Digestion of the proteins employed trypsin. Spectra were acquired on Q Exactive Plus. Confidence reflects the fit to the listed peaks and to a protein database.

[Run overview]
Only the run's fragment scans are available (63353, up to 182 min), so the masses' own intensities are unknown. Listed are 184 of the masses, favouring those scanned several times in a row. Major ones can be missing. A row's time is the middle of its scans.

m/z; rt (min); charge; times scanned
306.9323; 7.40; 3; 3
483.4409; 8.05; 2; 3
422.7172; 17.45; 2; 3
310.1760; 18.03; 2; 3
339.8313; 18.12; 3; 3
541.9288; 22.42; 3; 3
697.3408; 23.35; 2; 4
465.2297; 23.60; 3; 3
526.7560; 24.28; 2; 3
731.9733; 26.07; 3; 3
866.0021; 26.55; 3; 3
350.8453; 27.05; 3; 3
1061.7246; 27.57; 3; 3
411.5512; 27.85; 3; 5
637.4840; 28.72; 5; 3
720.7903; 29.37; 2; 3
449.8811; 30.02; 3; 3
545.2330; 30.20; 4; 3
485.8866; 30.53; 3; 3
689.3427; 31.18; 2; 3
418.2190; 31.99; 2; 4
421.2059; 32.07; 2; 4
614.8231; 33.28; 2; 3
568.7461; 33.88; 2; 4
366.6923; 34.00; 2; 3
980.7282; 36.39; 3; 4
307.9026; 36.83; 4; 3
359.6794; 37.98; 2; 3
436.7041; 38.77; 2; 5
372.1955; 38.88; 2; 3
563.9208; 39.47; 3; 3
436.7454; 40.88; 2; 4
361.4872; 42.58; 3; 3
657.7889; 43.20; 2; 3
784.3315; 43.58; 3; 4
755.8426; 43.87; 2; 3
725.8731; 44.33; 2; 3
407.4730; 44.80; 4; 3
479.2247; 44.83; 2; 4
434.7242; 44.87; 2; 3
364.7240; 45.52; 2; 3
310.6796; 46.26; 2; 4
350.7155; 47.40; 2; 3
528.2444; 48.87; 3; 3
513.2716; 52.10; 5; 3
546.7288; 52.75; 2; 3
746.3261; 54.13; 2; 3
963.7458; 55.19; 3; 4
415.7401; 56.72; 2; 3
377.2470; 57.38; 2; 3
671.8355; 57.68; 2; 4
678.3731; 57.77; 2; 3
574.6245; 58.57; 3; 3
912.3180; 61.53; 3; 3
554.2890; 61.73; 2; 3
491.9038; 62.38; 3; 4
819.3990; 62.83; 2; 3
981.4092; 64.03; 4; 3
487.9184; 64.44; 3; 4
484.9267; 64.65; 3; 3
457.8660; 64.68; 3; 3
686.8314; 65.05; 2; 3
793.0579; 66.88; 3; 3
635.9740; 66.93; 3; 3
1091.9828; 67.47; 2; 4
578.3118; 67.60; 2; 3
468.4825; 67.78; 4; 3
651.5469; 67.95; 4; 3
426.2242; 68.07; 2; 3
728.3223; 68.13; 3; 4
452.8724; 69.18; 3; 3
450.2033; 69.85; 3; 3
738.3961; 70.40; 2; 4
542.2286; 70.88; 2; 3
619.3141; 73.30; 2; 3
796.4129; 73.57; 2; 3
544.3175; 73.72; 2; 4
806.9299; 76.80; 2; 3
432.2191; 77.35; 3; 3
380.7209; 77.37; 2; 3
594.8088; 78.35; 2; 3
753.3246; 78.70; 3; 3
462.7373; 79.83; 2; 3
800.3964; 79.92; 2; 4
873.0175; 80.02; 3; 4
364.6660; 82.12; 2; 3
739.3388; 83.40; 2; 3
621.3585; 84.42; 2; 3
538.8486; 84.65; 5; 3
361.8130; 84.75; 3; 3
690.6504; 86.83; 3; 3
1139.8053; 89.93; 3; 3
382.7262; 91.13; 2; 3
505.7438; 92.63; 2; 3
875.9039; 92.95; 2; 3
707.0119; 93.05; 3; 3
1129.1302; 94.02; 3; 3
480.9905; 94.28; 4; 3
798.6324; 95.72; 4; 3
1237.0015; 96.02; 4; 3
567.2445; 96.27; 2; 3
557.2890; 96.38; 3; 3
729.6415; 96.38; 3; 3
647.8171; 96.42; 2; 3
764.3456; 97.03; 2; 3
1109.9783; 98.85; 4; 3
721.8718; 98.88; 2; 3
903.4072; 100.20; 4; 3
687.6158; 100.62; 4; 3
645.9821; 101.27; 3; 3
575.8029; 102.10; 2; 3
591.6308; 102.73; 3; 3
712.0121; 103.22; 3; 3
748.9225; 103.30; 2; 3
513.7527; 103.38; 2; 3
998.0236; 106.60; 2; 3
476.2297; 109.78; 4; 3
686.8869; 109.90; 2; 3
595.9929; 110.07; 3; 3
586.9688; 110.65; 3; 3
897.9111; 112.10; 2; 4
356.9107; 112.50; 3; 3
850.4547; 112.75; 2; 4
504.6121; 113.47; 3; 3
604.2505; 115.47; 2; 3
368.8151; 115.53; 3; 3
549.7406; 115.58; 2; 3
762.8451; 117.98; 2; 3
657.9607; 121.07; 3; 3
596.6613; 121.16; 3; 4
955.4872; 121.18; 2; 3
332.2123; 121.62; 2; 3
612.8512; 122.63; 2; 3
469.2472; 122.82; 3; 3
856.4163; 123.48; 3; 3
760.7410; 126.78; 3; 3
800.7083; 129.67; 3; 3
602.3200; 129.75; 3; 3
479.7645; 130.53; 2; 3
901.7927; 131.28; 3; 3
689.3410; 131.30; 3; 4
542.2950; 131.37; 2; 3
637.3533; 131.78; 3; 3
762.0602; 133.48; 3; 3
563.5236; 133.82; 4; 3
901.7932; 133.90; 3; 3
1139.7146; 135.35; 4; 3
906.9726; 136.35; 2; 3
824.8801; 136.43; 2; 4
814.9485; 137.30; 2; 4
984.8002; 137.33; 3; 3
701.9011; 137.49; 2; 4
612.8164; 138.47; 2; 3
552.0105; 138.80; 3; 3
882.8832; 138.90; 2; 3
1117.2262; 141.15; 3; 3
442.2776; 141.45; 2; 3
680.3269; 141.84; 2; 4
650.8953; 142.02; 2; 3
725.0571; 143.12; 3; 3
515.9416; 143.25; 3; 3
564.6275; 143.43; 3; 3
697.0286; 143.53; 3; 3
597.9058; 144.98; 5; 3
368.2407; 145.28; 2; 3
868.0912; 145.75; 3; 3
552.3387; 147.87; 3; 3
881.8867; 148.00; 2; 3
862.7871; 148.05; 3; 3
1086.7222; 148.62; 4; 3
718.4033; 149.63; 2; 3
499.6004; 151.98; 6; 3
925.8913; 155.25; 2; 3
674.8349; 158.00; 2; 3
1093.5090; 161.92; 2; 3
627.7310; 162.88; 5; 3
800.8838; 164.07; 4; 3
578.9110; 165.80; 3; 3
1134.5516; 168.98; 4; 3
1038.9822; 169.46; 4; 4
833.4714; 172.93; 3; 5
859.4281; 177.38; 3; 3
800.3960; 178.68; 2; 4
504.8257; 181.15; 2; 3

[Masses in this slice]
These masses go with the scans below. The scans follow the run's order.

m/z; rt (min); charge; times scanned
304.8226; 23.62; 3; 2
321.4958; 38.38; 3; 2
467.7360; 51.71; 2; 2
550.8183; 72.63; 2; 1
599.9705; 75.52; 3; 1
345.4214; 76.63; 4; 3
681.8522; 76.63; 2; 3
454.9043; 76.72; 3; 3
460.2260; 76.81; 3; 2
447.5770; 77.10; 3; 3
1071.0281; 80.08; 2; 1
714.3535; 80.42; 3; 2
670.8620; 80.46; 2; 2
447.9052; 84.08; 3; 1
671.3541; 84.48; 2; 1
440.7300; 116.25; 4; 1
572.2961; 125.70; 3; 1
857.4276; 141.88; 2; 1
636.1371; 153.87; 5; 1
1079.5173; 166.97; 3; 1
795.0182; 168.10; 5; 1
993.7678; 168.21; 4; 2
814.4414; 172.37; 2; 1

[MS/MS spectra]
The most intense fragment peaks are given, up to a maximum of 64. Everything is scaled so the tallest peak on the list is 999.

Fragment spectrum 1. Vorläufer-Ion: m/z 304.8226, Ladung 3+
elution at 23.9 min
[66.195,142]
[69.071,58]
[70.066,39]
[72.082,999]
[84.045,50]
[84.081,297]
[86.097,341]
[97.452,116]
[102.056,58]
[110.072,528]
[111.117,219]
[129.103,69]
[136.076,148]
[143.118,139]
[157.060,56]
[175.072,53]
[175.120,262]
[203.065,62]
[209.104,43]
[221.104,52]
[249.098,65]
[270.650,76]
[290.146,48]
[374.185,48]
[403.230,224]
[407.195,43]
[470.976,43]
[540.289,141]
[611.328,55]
Likeliest peptide: VSDAHLDR
Probability: 0.99
Other candidates: none in contention
Annotated peaks: imm V at 72.08; imm L/I at 86.10; imm H at 110.07; int. SD-CO at 175.07; y(1) at 175.12; int. SD at 203.07; int. AH at 209.10; y(4)++ at 270.65; y(2) at 290.15; y(3) at 403.23; y(7)++ at 407.20; y(4) at 540.29; y(5) at 611.33

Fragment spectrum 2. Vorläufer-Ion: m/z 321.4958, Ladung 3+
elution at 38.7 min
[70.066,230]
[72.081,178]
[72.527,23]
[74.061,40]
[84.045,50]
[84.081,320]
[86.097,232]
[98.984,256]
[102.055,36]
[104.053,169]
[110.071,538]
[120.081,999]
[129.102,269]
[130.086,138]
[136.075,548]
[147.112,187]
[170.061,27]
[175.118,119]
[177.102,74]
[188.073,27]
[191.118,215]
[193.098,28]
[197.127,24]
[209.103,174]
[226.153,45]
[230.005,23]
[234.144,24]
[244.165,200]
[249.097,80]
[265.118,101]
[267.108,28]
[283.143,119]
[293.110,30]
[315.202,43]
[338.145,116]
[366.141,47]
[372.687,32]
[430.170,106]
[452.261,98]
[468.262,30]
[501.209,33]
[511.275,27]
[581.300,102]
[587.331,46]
Likeliest peptide: AFYEHAPK
Probability: 0.99
Other candidates: none in contention
Annotated peaks: imm P at 70.07; y(1)++ at 74.06; imm E-H2O at 84.05; imm K-NH3 at 84.08; imm E at 102.06; imm H at 110.07; imm F at 120.08; y(1)-H2O at 129.10; y(1)-NH3 at 130.09; imm Y at 136.08; y(1) at 147.11; a(2) at 191.12; int. HA at 209.10; y(2)-H2O at 226.15; y(2) at 244.17; int. EH-H2O at 249.10; int. YE-CO at 265.12; int. EH at 267.11; int. YE at 293.11; y(3) at 315.20; int. EHA at 338.15; y(6)++ at 372.69; int. YEH at 430.17; y(4) at 452.26; int. YEHA at 501.21; y(5) at 581.30

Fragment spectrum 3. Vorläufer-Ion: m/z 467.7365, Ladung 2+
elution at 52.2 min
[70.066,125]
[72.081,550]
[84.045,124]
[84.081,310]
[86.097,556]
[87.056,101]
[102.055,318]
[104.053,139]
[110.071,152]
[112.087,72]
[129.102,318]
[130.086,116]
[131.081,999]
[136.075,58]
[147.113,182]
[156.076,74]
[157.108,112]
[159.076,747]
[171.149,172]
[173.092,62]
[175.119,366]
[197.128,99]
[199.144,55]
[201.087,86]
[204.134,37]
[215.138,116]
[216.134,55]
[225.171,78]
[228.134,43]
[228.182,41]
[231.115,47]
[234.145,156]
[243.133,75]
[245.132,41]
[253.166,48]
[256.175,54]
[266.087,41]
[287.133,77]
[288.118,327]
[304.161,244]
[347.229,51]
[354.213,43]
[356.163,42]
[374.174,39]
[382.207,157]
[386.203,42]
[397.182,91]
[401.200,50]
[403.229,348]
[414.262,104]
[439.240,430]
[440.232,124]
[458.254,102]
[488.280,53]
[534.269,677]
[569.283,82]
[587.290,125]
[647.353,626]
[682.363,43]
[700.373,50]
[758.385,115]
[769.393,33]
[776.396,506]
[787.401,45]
Likeliest peptide: SAELMVER
Probability: 0.99
Other candidates: none in contention
Annotated peaks: imm V at 72.08; imm E-H2O at 84.05; imm L/I at 86.10; imm E at 102.06; imm M at 104.05; imm R-NH3 at 112.09; a(2) at 131.08; y(1)-H2O at 157.11; b(2) at 159.08; int. AE-CO at 173.09; y(1) at 175.12; int. AE at 201.09; int. EL-CO at 215.14; int. MV at 231.12; int. EL at 243.13; int. LM at 245.13; y(2)-NH3 at 287.13; b(3) at 288.12; y(2) at 304.16; int. ELM-H2O at 356.16; int. ELM at 374.17; y(3)-NH3 at 386.20; b(4) at 401.20; y(3) at 403.23; y(4) at 534.27; y(5) at 647.35; y(6)-H2O at 758.39; y(6) at 776.40

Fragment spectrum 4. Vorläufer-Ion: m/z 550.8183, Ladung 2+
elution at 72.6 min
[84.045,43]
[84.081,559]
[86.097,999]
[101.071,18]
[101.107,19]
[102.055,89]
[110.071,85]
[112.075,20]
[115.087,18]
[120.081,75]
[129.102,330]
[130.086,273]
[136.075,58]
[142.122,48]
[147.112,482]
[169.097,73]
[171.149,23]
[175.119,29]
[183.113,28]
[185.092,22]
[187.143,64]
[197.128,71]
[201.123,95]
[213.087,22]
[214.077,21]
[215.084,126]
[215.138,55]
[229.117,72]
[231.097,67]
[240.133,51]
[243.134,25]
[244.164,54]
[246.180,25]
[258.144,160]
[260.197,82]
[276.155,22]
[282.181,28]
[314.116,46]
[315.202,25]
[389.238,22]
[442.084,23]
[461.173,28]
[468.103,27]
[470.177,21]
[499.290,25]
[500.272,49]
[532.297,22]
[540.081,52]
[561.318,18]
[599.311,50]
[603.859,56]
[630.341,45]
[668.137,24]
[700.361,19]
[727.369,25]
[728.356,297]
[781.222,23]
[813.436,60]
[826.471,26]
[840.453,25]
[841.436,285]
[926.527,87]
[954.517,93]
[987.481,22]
Likeliest peptide: (+43.01)-ITNINELLK
Probability: 0.90
Other candidates: none in contention
Annotated peaks: imm E-H2O at 84.05; imm K-NH3 at 84.08; imm L/I at 86.10; imm K at 101.11; imm E at 102.06; a(1) at 129.10; y(1)-NH3 at 130.09; y(1) at 147.11; int. EL-CO at 215.14; b(2)-H2O at 240.13; int. EL at 243.13; b(2) at 258.14; y(2) at 260.20; b(5) at 599.31; a(6) at 700.36; b(6) at 728.36; y(7)-NH3 at 826.47; b(7) at 841.44; y(8)-H2O at 926.53; b(8) at 954.52

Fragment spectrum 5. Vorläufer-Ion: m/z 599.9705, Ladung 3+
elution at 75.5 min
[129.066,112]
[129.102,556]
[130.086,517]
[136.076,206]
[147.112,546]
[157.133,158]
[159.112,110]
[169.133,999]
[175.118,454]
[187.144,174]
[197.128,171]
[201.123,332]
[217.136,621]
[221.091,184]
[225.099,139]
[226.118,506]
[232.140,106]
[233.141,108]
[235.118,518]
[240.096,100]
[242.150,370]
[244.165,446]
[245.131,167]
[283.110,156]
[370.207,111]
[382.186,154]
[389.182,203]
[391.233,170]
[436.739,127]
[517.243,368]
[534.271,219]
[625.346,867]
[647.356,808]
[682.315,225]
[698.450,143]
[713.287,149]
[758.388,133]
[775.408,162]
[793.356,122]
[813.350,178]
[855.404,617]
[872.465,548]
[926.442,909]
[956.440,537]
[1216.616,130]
Likeliest peptide: LMISHSADAPQIQQMK
Probability: 0.99
Other candidates: none in contention
Annotated peaks: y(1)-H2O at 129.10; y(1)-NH3 at 130.09; y(1) at 147.11; int. IS at 201.12; a(2) at 217.14; int. SH at 225.10; int. PQ at 226.12; int. QI at 242.15; b(2) at 245.13; int. QIQ at 370.21; y(3)-NH3 at 389.18; y(7)++ at 436.74; y(4)-NH3 at 517.24; y(4) at 534.27; y(5) at 647.36; y(6)-NH3 at 758.39; y(6) at 775.41; b(8) at 855.40; y(7) at 872.47; b(9) at 926.44; y(11) at 1216.62

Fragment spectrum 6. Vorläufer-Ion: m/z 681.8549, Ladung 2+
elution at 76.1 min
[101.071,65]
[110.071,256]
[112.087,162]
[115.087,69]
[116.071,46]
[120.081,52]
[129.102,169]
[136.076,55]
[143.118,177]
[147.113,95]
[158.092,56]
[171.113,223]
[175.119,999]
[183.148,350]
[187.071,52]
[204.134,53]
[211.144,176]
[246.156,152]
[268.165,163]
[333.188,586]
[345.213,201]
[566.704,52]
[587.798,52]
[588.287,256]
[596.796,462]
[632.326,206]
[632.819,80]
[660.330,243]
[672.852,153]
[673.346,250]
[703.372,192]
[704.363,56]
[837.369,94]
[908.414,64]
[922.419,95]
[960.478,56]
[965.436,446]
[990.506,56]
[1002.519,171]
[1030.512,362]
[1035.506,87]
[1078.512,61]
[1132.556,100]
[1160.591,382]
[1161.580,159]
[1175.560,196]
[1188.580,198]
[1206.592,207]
Likeliest peptide: VAPLGAELQESAR with a sodium ion in place of a proton (+21.982 Da) (unlocalised)
Probability: 0.90
Other candidates: none in contention
Annotated peaks: imm Q at 101.07; imm R-NH3 at 112.09; a(2) at 143.12; y(1)-NH3 at 158.09; b(2) at 171.11; y(1) at 175.12; int. PL-CO at 183.15; int. PL at 211.14; y(2) at 246.16; b(3) at 268.17; y(3) at 333.19; y(11)-H2O++ at 587.80; y(11)-NH3++ at 588.29; y(11)++ at 596.80; y(12)++ at 632.33; b(7) at 660.33; precursor-H2O++ at 672.85; precursor-NH3++ at 673.35; y(6) at 703.37; y(7)-NH3 at 837.37; y(8)-NH3 at 908.41; y(9)-NH3 at 965.44; a(10) at 1002.52; b(10) at 1030.51; y(10)-NH3 at 1078.51; a(12) at 1160.59; y(11)-NH3 at 1175.56; b(12) at 1188.58

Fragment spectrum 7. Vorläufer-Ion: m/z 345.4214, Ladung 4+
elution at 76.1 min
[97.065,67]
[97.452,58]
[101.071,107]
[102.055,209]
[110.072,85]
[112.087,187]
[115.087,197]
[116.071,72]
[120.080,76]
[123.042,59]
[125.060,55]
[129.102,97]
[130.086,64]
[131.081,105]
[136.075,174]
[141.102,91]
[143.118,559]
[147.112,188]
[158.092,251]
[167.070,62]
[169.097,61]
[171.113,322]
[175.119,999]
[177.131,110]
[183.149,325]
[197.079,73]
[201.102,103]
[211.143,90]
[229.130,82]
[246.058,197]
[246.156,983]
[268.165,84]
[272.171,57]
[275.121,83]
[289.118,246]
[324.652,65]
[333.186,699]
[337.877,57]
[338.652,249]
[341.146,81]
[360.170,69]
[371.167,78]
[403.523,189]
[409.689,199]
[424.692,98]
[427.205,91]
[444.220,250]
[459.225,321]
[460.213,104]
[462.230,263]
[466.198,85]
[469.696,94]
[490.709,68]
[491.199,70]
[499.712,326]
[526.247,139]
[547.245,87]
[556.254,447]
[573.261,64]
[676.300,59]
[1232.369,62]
Compared with scan 6, this peptide measures about 15.96 Da heavier. The peaks in common include that scan's b(2), b(3), y(1), y(2) and y(3). Shifted by that mass: that scan's b(7) to 676.30.
Likeliest peptide: VAPLGAELQESAR with a calcium ion in place of two protons (+37.947 Da); the site is not settled
Probability: 0.90
Other candidates: none in contention
Annotated peaks: imm Q at 101.07; imm E at 102.06; imm R-NH3 at 112.09; int. AP-CO at 141.10; a(2) at 143.12; y(1)-NH3 at 158.09; int. AP at 169.10; b(2) at 171.11; y(1) at 175.12; int. PL-CO at 183.15; int. PL at 211.14; y(2)-NH3 at 229.13; y(2) at 246.16; b(3) at 268.17; y(3) at 333.19; y(4)-H2O at 444.22; y(4) at 462.23; y(9)-H2O++ at 490.71; y(9)-NH3++ at 491.20; y(9)++ at 499.71; y(10)-H2O++ at 547.25; y(10)++ at 556.25; y(5)-NH3 at 573.26; b(7) at 676.30

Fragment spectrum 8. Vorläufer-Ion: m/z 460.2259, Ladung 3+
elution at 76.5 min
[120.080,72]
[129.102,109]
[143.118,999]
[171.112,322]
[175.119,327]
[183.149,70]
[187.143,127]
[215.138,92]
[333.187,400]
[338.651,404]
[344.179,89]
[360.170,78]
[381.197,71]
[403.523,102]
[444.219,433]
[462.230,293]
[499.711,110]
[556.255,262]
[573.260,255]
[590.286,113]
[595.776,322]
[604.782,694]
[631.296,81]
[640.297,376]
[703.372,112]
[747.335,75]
Same neutral mass as scan 7, in a different charge state and at about the same time. Recurring here: that scan's b(2), y(1), y(3), y(4), y(9)++ and y(10)++.
Likeliest peptide: VAPLGAELQESAR, carrying a calcium ion in place of two protons (+37.947 Da) at an undetermined site
Probability: 0.90
Other candidates: none in contention
Annotated peaks: a(2) at 143.12; b(2) at 171.11; y(1) at 175.12; y(3) at 333.19; y(11)+++ at 403.52; y(4)-H2O at 444.22; y(4) at 462.23; y(9)++ at 499.71; y(10)++ at 556.26; y(5)-NH3 at 573.26; y(5) at 590.29; y(11)-H2O++ at 595.78; y(11)++ at 604.78; y(12)-H2O++ at 631.30; y(12)++ at 640.30; y(6) at 703.37

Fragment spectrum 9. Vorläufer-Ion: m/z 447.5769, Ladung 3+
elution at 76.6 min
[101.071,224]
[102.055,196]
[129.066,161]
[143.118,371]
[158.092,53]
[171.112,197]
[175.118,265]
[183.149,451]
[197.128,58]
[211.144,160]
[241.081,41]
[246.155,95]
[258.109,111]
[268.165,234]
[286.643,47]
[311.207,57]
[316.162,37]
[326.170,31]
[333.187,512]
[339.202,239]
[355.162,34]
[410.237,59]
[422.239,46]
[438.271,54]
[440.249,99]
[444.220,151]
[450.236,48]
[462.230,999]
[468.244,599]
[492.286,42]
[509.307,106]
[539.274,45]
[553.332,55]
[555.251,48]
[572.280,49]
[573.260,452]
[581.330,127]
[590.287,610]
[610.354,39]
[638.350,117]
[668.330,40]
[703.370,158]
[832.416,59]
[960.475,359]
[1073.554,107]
Compared with scan 6, the neutral mass is about 21.99 Da lighter. Recurring here: scan 6's b(2), b(3), y(1), y(2), y(3) and y(6). Shifted by that mass: that scan's b(7) to 638.35.
Likeliest peptide: VAPLGAELQESAR
Probability: 0.99
Other candidates: none in contention
Annotated peaks: imm Q at 101.07; imm E at 102.06; int. GA at 129.07; a(2) at 143.12; y(1)-NH3 at 158.09; b(2) at 171.11; y(1) at 175.12; int. PL-CO at 183.15; int. PL at 211.14; y(2) at 246.16; int. QE at 258.11; b(3) at 268.17; y(5)-H2O++ at 286.64; y(3)-NH3 at 316.16; y(3) at 333.19; int. APLG at 339.20; b(5) at 438.27; y(4)-H2O at 444.22; y(4) at 462.23; int. PLGAE at 468.24; b(6) at 509.31; y(5)-H2O at 572.28; y(5)-NH3 at 573.26; int. PLGAEL at 581.33; y(5) at 590.29; a(7) at 610.35; b(7) at 638.35; y(6) at 703.37; y(7) at 832.42; y(9) at 960.48; y(10) at 1073.55

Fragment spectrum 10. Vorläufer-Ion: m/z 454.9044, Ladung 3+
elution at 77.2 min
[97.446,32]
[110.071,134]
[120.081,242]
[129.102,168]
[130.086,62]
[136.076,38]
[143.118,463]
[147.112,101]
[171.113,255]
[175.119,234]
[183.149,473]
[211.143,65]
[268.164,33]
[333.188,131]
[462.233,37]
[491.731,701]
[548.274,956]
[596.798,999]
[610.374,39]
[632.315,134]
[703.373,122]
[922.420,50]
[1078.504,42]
The same neutral mass as scan 6, at another charge. Recurring here: that scan's b(2), b(3), y(1), y(3), y(6), y(11)++ and y(12)++.
Likeliest peptide: VAPLGAELQESAR with a sodium ion in place of a proton (+21.982 Da); the site is not settled
Probability: 0.90
Other candidates: none in contention
Annotated peaks: a(2) at 143.12; b(2) at 171.11; y(1) at 175.12; int. PL-CO at 183.15; int. PL at 211.14; b(3) at 268.16; y(3) at 333.19; y(4) at 462.23; y(9)++ at 491.73; y(10)++ at 548.27; y(11)++ at 596.80; y(12)++ at 632.32; y(6) at 703.37; y(10)-NH3 at 1078.50

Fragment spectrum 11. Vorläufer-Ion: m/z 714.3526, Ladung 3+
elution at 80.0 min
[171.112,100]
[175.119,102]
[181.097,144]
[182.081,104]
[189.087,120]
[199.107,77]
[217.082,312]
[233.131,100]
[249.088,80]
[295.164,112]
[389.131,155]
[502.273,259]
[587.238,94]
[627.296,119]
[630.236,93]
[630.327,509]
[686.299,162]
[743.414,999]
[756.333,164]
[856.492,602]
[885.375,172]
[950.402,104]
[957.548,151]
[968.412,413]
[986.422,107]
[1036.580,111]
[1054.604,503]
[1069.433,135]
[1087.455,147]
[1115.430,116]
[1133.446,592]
Likeliest peptide: TDGDPTVGETNPTIIQNNVR
Probability: 0.99
Other candidates: none in contention
Annotated peaks: int. PT-CO at 171.11; y(1) at 175.12; int. PT-H2O at 181.10; a(2) at 189.09; int. PT at 199.11; b(2) at 217.08; b(4) at 389.13; y(4) at 502.27; y(5) at 630.33; b(7) at 686.30; y(6) at 743.41; y(7) at 856.49; y(8) at 957.55; y(9)-H2O at 1036.58; y(9) at 1054.60; b(11)-H2O at 1069.43; b(11) at 1087.46

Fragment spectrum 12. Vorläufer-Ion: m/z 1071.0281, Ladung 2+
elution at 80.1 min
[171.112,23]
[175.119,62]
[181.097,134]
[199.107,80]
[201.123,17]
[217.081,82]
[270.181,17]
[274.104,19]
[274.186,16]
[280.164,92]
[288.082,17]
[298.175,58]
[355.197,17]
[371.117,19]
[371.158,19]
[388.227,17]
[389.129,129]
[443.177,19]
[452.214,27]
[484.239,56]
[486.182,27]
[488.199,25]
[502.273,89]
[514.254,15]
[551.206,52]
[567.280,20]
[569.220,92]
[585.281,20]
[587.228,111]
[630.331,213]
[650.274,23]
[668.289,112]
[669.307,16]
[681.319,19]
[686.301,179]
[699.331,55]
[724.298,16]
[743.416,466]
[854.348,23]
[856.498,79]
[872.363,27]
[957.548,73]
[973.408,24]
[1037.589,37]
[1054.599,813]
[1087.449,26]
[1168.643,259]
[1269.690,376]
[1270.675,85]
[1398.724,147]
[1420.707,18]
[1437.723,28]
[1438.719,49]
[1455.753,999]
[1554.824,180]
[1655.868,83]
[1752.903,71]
The same neutral mass as scan 11, at another charge and at about the same time. Recurring here: scan 11's b(11), y(1), y(4), y(5), y(6), y(7), y(8) and y(9).
Likeliest peptide: TDGDPTVGETNPTIIQNNVR
Probability: 0.99
Other candidates: none in contention
Annotated peaks: int. PT-CO at 171.11; y(1) at 175.12; int. PT-H2O at 181.10; int. PT at 199.11; int. TV at 201.12; b(2) at 217.08; b(3) at 274.10; y(2) at 274.19; int. PTV-H2O at 280.16; int. DGD at 288.08; int. PTV at 298.18; int. PTVG at 355.20; b(4)-H2O at 371.12; int. GDPT at 371.16; y(3) at 388.23; b(4) at 389.13; int. PTVGE at 484.24; b(5) at 486.18; y(4) at 502.27; b(6)-H2O at 569.22; b(6) at 587.23; y(5) at 630.33; b(7)-H2O at 668.29; b(7) at 686.30; y(6) at 743.42; b(9)-H2O at 854.35; y(7) at 856.50; b(9) at 872.36; y(8) at 957.55; b(10) at 973.41; y(9) at 1054.60; b(11) at 1087.45; y(10) at 1168.64; y(11) at 1269.69; y(12) at 1398.72; y(13)-NH3 at 1438.72; y(13) at 1455.75; y(14) at 1554.82; y(15) at 1655.87

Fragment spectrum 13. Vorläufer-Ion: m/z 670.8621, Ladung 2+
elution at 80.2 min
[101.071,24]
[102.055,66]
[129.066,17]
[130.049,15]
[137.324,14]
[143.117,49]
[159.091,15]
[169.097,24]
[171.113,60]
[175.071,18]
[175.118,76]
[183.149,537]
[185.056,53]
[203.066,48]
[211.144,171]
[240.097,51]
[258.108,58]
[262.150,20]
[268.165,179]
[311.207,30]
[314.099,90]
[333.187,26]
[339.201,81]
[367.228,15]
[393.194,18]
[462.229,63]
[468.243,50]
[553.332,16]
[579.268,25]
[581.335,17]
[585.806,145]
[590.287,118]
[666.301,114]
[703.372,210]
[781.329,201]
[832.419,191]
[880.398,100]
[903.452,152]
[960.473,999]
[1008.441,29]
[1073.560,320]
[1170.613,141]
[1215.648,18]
Same neutral mass as scan 9, in a different charge state, but 4 min later. Shared peaks include scan 9's y(1), y(3), y(4), y(5), y(6), y(7), y(9) and y(10).
Likeliest peptide: VAPLGAELQESAR
Probability: 0.99
Other candidates: none in contention
Annotated peaks: imm Q at 101.07; imm E at 102.06; int. GA at 129.07; a(2) at 143.12; int. AP at 169.10; b(2) at 171.11; y(1) at 175.12; int. PL-CO at 183.15; int. PL at 211.14; int. QE-H2O at 240.10; int. QE at 258.11; b(3) at 268.17; y(3) at 333.19; int. APLG at 339.20; y(4) at 462.23; int. PLGAE at 468.24; y(11)++ at 585.81; y(5) at 590.29; y(6) at 703.37; y(7) at 832.42; y(8) at 903.45; y(9) at 960.47; y(10) at 1073.56; y(11) at 1170.61

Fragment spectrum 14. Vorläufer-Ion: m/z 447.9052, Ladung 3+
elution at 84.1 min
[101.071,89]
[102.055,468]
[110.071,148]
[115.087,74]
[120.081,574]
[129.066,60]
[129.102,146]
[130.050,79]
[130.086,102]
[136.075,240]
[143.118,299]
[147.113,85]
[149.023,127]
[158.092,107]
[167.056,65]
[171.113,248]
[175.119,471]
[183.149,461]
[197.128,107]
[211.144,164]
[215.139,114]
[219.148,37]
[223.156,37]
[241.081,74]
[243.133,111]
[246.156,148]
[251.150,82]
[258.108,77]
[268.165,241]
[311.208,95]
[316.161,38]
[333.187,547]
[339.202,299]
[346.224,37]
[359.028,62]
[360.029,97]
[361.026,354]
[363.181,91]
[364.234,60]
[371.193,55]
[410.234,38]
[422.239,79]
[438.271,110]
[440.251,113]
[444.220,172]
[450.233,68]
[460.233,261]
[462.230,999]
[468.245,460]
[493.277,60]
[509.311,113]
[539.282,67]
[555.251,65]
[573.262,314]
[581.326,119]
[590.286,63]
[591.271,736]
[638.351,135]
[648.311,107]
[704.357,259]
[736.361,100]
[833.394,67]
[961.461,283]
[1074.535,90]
Relative to scan 13, the neutral mass is about 0.98 Da heavier. The peaks in common include that scan's b(2), b(3), y(1), y(3) and y(4). Moved by the same mass: scan 13's y(5) to 591.27, y(6) to 704.36, y(7) to 833.39, y(9) to 961.46, y(10) to 1074.54.
Likeliest peptide: VAPLGAELQ(+0.98)ESAR
Probability: 0.99
Other candidates: none in contention
Annotated peaks: int. GA-CO at 101.07; imm E at 102.06; int. GA at 129.07; a(2) at 143.12; y(1)-NH3 at 158.09; b(2) at 171.11; y(1) at 175.12; int. PL-CO at 183.15; int. PL at 211.14; int. EL-CO at 215.14; int. EL at 243.13; y(2) at 246.16; int. GAE at 258.11; b(3) at 268.17; y(3)-NH3 at 316.16; y(3) at 333.19; int. APLG at 339.20; int. LGAE at 371.19; b(5) at 438.27; y(4)-H2O at 444.22; y(4) at 462.23; int. PLGAE at 468.25; b(6) at 509.31; y(5)-H2O at 573.26; int. PLGAEL at 581.33; y(5) at 591.27; b(7) at 638.35; y(6) at 704.36; y(7) at 833.39; y(9) at 961.46; y(10) at 1074.54

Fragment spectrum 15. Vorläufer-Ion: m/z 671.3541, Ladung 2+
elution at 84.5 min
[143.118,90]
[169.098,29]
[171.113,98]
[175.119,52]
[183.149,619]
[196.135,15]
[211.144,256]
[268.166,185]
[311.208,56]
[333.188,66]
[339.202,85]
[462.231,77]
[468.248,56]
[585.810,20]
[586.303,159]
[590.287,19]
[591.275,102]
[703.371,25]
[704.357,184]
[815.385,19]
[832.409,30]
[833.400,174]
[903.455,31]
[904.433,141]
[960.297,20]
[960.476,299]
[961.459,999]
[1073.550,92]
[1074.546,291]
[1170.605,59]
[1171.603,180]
The same neutral mass as scan 14, at another charge and at about the same time. Recurring here: scan 14's y(1), y(3), y(4), y(5), y(6), y(7), y(9) and y(10).
Likeliest peptide: VAPLGAELQ(+0.98)ESAR
Probability: 0.98
Other candidates: none in contention
Annotated peaks: a(2) at 143.12; int. AP at 169.10; b(2) at 171.11; y(1) at 175.12; int. PL-CO at 183.15; int. PL at 211.14; b(3) at 268.17; y(3) at 333.19; int. APLG at 339.20; y(4) at 462.23; int. PLGAE at 468.25; y(11)++ at 586.30; y(5) at 591.28; y(6) at 704.36; y(7)-H2O at 815.39; y(7) at 833.40; y(8) at 904.43; y(9) at 961.46; y(10) at 1074.55; y(11) at 1171.60

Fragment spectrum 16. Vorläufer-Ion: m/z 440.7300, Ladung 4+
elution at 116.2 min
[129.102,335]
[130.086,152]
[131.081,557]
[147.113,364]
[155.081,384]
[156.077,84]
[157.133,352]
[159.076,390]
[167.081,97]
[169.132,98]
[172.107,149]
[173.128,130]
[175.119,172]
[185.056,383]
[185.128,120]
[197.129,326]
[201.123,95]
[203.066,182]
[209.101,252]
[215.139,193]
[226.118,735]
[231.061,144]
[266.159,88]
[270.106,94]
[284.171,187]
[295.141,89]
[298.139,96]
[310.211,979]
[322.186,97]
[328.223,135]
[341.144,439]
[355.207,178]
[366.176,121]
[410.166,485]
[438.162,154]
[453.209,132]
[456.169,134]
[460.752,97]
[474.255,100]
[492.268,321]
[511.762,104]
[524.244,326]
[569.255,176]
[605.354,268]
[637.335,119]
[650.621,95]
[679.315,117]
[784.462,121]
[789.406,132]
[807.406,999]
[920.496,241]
Likeliest peptide: DDLPGALSALSDLHAHK
Probability: 0.99
Other candidates: none in contention
Annotated peaks: y(1)-H2O at 129.10; y(1)-NH3 at 130.09; y(1) at 147.11; a(2) at 203.07; int. PGA at 226.12; b(2) at 231.06; y(2)-H2O at 266.16; y(2) at 284.17; int. LHA at 322.19; y(3) at 355.21; int. DLH at 366.18; int. SDLH at 453.21; y(8)++ at 460.75; y(4)-H2O at 474.26; y(4) at 492.27; b(6) at 569.26; y(5) at 605.35; y(7)-H2O at 789.41; y(7) at 807.41; y(8) at 920.50

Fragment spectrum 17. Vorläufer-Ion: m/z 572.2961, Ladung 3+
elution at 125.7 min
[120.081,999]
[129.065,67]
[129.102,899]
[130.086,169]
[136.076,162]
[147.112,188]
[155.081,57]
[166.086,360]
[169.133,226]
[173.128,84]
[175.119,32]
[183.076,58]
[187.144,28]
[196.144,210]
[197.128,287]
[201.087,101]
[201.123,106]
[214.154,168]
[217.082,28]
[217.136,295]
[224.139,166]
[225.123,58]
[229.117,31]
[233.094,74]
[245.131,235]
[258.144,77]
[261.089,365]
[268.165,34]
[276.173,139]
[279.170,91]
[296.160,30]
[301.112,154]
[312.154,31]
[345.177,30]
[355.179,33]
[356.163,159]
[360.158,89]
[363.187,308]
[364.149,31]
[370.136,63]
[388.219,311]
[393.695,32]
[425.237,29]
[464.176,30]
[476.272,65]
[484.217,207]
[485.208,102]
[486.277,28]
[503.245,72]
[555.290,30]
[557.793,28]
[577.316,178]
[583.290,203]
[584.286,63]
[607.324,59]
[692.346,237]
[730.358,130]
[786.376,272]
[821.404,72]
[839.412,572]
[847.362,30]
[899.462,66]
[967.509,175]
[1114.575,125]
Likeliest peptide: QLMEVFKFDTISEK
Probability: 0.99
Other candidates: none in contention
Annotated peaks: imm F at 120.08; y(1)-H2O at 129.10; y(1)-NH3 at 130.09; y(1) at 147.11; int. IS-CO at 173.13; int. IS at 201.12; a(2) at 214.15; int. DT at 217.08; int. LM-CO at 217.14; b(2)-H2O at 224.14; b(2)-NH3 at 225.12; int. EV at 229.12; int. ME-CO at 233.09; int. LM at 245.13; y(2)-H2O at 258.14; int. ME at 261.09; y(3)-H2O at 345.18; b(3)-H2O at 355.18; b(3)-NH3 at 356.16; int. MEV at 360.16; y(3) at 363.19; int. FDT at 364.15; y(4) at 476.27; b(4)-H2O at 484.22; b(4)-NH3 at 485.21; y(9)++ at 557.79; y(5) at 577.32; b(5)-H2O at 583.29; y(10)++ at 607.32; y(6) at 692.35; b(6)-H2O at 730.36; y(7)-H2O at 821.40; y(7) at 839.41; y(8) at 967.51; y(9) at 1114.58

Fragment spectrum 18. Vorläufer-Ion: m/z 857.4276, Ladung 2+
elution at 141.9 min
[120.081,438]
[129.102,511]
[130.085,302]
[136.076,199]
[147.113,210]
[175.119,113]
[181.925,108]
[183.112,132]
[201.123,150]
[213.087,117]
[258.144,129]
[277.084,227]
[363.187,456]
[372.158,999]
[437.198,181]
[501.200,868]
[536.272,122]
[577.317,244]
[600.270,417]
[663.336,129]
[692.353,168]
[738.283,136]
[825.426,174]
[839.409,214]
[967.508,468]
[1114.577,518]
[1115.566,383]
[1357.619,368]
Relative to scan 17, the neutral mass is about 1.03 Da lighter. Recurring here: that scan's y(1), y(3), y(5), y(7), y(8) and y(9).
Likeliest peptide: (-17.03)-QLM(+15.99)EVFKFDTISEK
Probability: 0.99
Other candidates: none in contention
Annotated peaks: imm F at 120.08; y(1)-H2O at 129.10; y(1)-NH3 at 130.09; y(1) at 147.11; int. IS-H2O at 183.11; int. IS at 201.12; y(2)-H2O at 258.14; int. M(+15.99)E at 277.08; y(3) at 363.19; b(3) at 372.16; b(4) at 501.20; b(5)-CH4SO at 536.27; y(5) at 577.32; b(5) at 600.27; y(11)-NH3++ at 663.34; precursor-CH4SO++ at 825.43; y(7) at 839.41; y(8) at 967.51; y(9) at 1114.58

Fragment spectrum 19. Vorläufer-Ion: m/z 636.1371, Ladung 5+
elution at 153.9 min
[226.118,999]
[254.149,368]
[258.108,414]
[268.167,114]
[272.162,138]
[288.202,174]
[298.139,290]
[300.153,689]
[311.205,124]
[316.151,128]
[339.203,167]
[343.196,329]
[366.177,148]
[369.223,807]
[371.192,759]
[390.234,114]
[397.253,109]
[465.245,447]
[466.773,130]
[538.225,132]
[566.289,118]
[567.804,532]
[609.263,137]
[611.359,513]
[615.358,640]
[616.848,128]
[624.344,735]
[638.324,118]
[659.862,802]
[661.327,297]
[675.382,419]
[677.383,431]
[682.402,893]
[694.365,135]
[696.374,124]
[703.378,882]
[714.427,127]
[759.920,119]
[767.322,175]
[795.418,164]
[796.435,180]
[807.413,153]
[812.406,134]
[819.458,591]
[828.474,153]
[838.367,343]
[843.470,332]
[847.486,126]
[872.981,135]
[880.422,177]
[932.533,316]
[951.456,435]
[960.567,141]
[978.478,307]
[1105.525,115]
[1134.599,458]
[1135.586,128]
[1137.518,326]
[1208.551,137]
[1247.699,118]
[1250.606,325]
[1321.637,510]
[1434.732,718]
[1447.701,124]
Likeliest peptide: no confident match
Several fragments fit a peptide of similar m/z: DSITTWEILAVSLSDKK (3+), giving b(3) at 316.15; y(3) at 390.23; y(6) at 677.38; y(8) at 847.49; y(9) at 960.57

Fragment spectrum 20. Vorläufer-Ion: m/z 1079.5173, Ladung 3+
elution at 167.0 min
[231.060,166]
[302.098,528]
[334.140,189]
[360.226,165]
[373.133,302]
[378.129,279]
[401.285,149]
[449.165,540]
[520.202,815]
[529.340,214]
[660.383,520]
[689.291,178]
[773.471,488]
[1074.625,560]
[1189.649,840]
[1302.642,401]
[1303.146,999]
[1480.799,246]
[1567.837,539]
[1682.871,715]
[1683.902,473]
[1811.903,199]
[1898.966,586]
Likeliest peptide: AFDDAITEFDNVSEDSYKDSTLIMQLLR
Probability: 0.99
Other candidates: none in contention
Annotated peaks: int. DD at 231.06; int. DDA at 302.10; b(3) at 334.14; int. FDD at 378.13; y(3) at 401.29; b(4) at 449.17; b(5) at 520.20; y(4) at 529.34; y(5) at 660.38; y(6) at 773.47; y(9) at 1074.63; y(10) at 1189.65; y(22)++ at 1302.64; y(22)++ isotope at 1303.15; y(12) at 1480.80; y(13) at 1567.84; y(14) at 1682.87; y(15) at 1811.90; y(16) at 1898.97

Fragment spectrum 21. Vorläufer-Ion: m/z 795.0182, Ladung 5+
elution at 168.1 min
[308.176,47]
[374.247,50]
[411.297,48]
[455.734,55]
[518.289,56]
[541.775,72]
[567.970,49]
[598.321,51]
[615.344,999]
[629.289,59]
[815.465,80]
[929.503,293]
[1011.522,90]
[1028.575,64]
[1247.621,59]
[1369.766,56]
Likeliest peptide: NAKEADVSLTAFVLIALQEARDIC(+57.02)EGQVNSLPGSINK
Probability: 0.60
Other candidates: none in contention
Annotated peaks: y(6)++ at 308.18; int. LIAL at 411.30; b(9)-H2O++ at 455.73; y(5) at 518.29; b(11)-H2O++ at 541.78; y(6)-NH3 at 598.32; y(6) at 615.34; b(6) at 629.29; y(8) at 815.47; y(9) at 929.50; b(10)-H2O at 1011.52; y(10) at 1028.58; b(12) at 1247.62

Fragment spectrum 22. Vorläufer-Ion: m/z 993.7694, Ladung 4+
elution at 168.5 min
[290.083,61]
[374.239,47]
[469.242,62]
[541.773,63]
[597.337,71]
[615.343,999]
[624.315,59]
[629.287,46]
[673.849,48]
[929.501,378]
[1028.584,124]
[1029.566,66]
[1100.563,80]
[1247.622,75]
Likeliest peptide: NAKEADVSLTAFVLIALQEARDIC(+57.02)EGQVNSLPGSINK picked at isotope +1
Probability: 0.60
Other candidates: none in contention
Annotated peaks: y(3) at 374.24; int. PGSIN at 469.24; b(11)-H2O++ at 541.77; y(6)-H2O at 597.34; y(6) at 615.34; b(12)++ at 624.32; b(6) at 629.29; b(13)++ at 673.85; y(9) at 929.50; b(11) at 1100.56; b(12) at 1247.62

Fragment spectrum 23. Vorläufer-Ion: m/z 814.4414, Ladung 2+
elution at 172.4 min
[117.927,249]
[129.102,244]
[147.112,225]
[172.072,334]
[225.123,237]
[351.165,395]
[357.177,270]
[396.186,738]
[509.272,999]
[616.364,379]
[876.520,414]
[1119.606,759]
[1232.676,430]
Likeliest peptide: (-17.03)-QIGNLDQFINELIK
Probability: 0.90
Other candidates: none in contention
Annotated peaks: y(1)-H2O at 129.10; y(1) at 147.11; int. GN at 172.07; b(2) at 225.12; int. LDQ at 357.18; b(4) at 396.19; b(5) at 509.27; y(5) at 616.36; y(7) at 876.52; y(9) at 1119.61; y(10) at 1232.68

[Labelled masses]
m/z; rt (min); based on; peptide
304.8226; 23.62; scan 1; VSDAHLDR
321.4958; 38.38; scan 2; AFYEHAPK
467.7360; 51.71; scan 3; SAELMVER
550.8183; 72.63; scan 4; (+43.01)-ITNINELLK
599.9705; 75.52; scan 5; LMISHSADAPQIQQMK
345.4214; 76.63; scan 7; VAPLGAELQESAR plus a calcium ion in place of two protons (+37.947 Da), site not determined
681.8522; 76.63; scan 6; VAPLGAELQESAR plus a sodium ion in place of a proton (+21.982 Da), site not determined
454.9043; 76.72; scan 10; VAPLGAELQESAR and a sodium ion in place of a proton (+21.982 Da), position not fixed by the fragments
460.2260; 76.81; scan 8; VAPLGAELQESAR with a calcium ion in place of two protons (+37.947 Da); the site is not settled
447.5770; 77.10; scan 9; VAPLGAELQESAR
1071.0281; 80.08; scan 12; TDGDPTVGETNPTIIQNNVR
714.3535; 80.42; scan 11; TDGDPTVGETNPTIIQNNVR
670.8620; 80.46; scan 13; VAPLGAELQESAR
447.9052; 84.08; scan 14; VAPLGAELQ(+0.98)ESAR
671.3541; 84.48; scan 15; VAPLGAELQ(+0.98)ESAR
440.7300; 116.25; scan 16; DDLPGALSALSDLHAHK
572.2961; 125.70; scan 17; QLMEVFKFDTISEK
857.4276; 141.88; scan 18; (-17.03)-QLM(+15.99)EVFKFDTISEK
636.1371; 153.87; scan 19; unassigned
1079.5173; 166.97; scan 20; AFDDAITEFDNVSEDSYKDSTLIMQLLR
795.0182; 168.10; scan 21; NAKEADVSLTAFVLIALQEARDIC(+57.02)EGQVNSLPGSINK (uncertain)
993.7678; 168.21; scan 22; NAKEADVSLTAFVLIALQEARDIC(+57.02)EGQVNSLPGSINK picked at isotope +1 (uncertain)
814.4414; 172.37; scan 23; (-17.03)-QIGNLDQFINELIK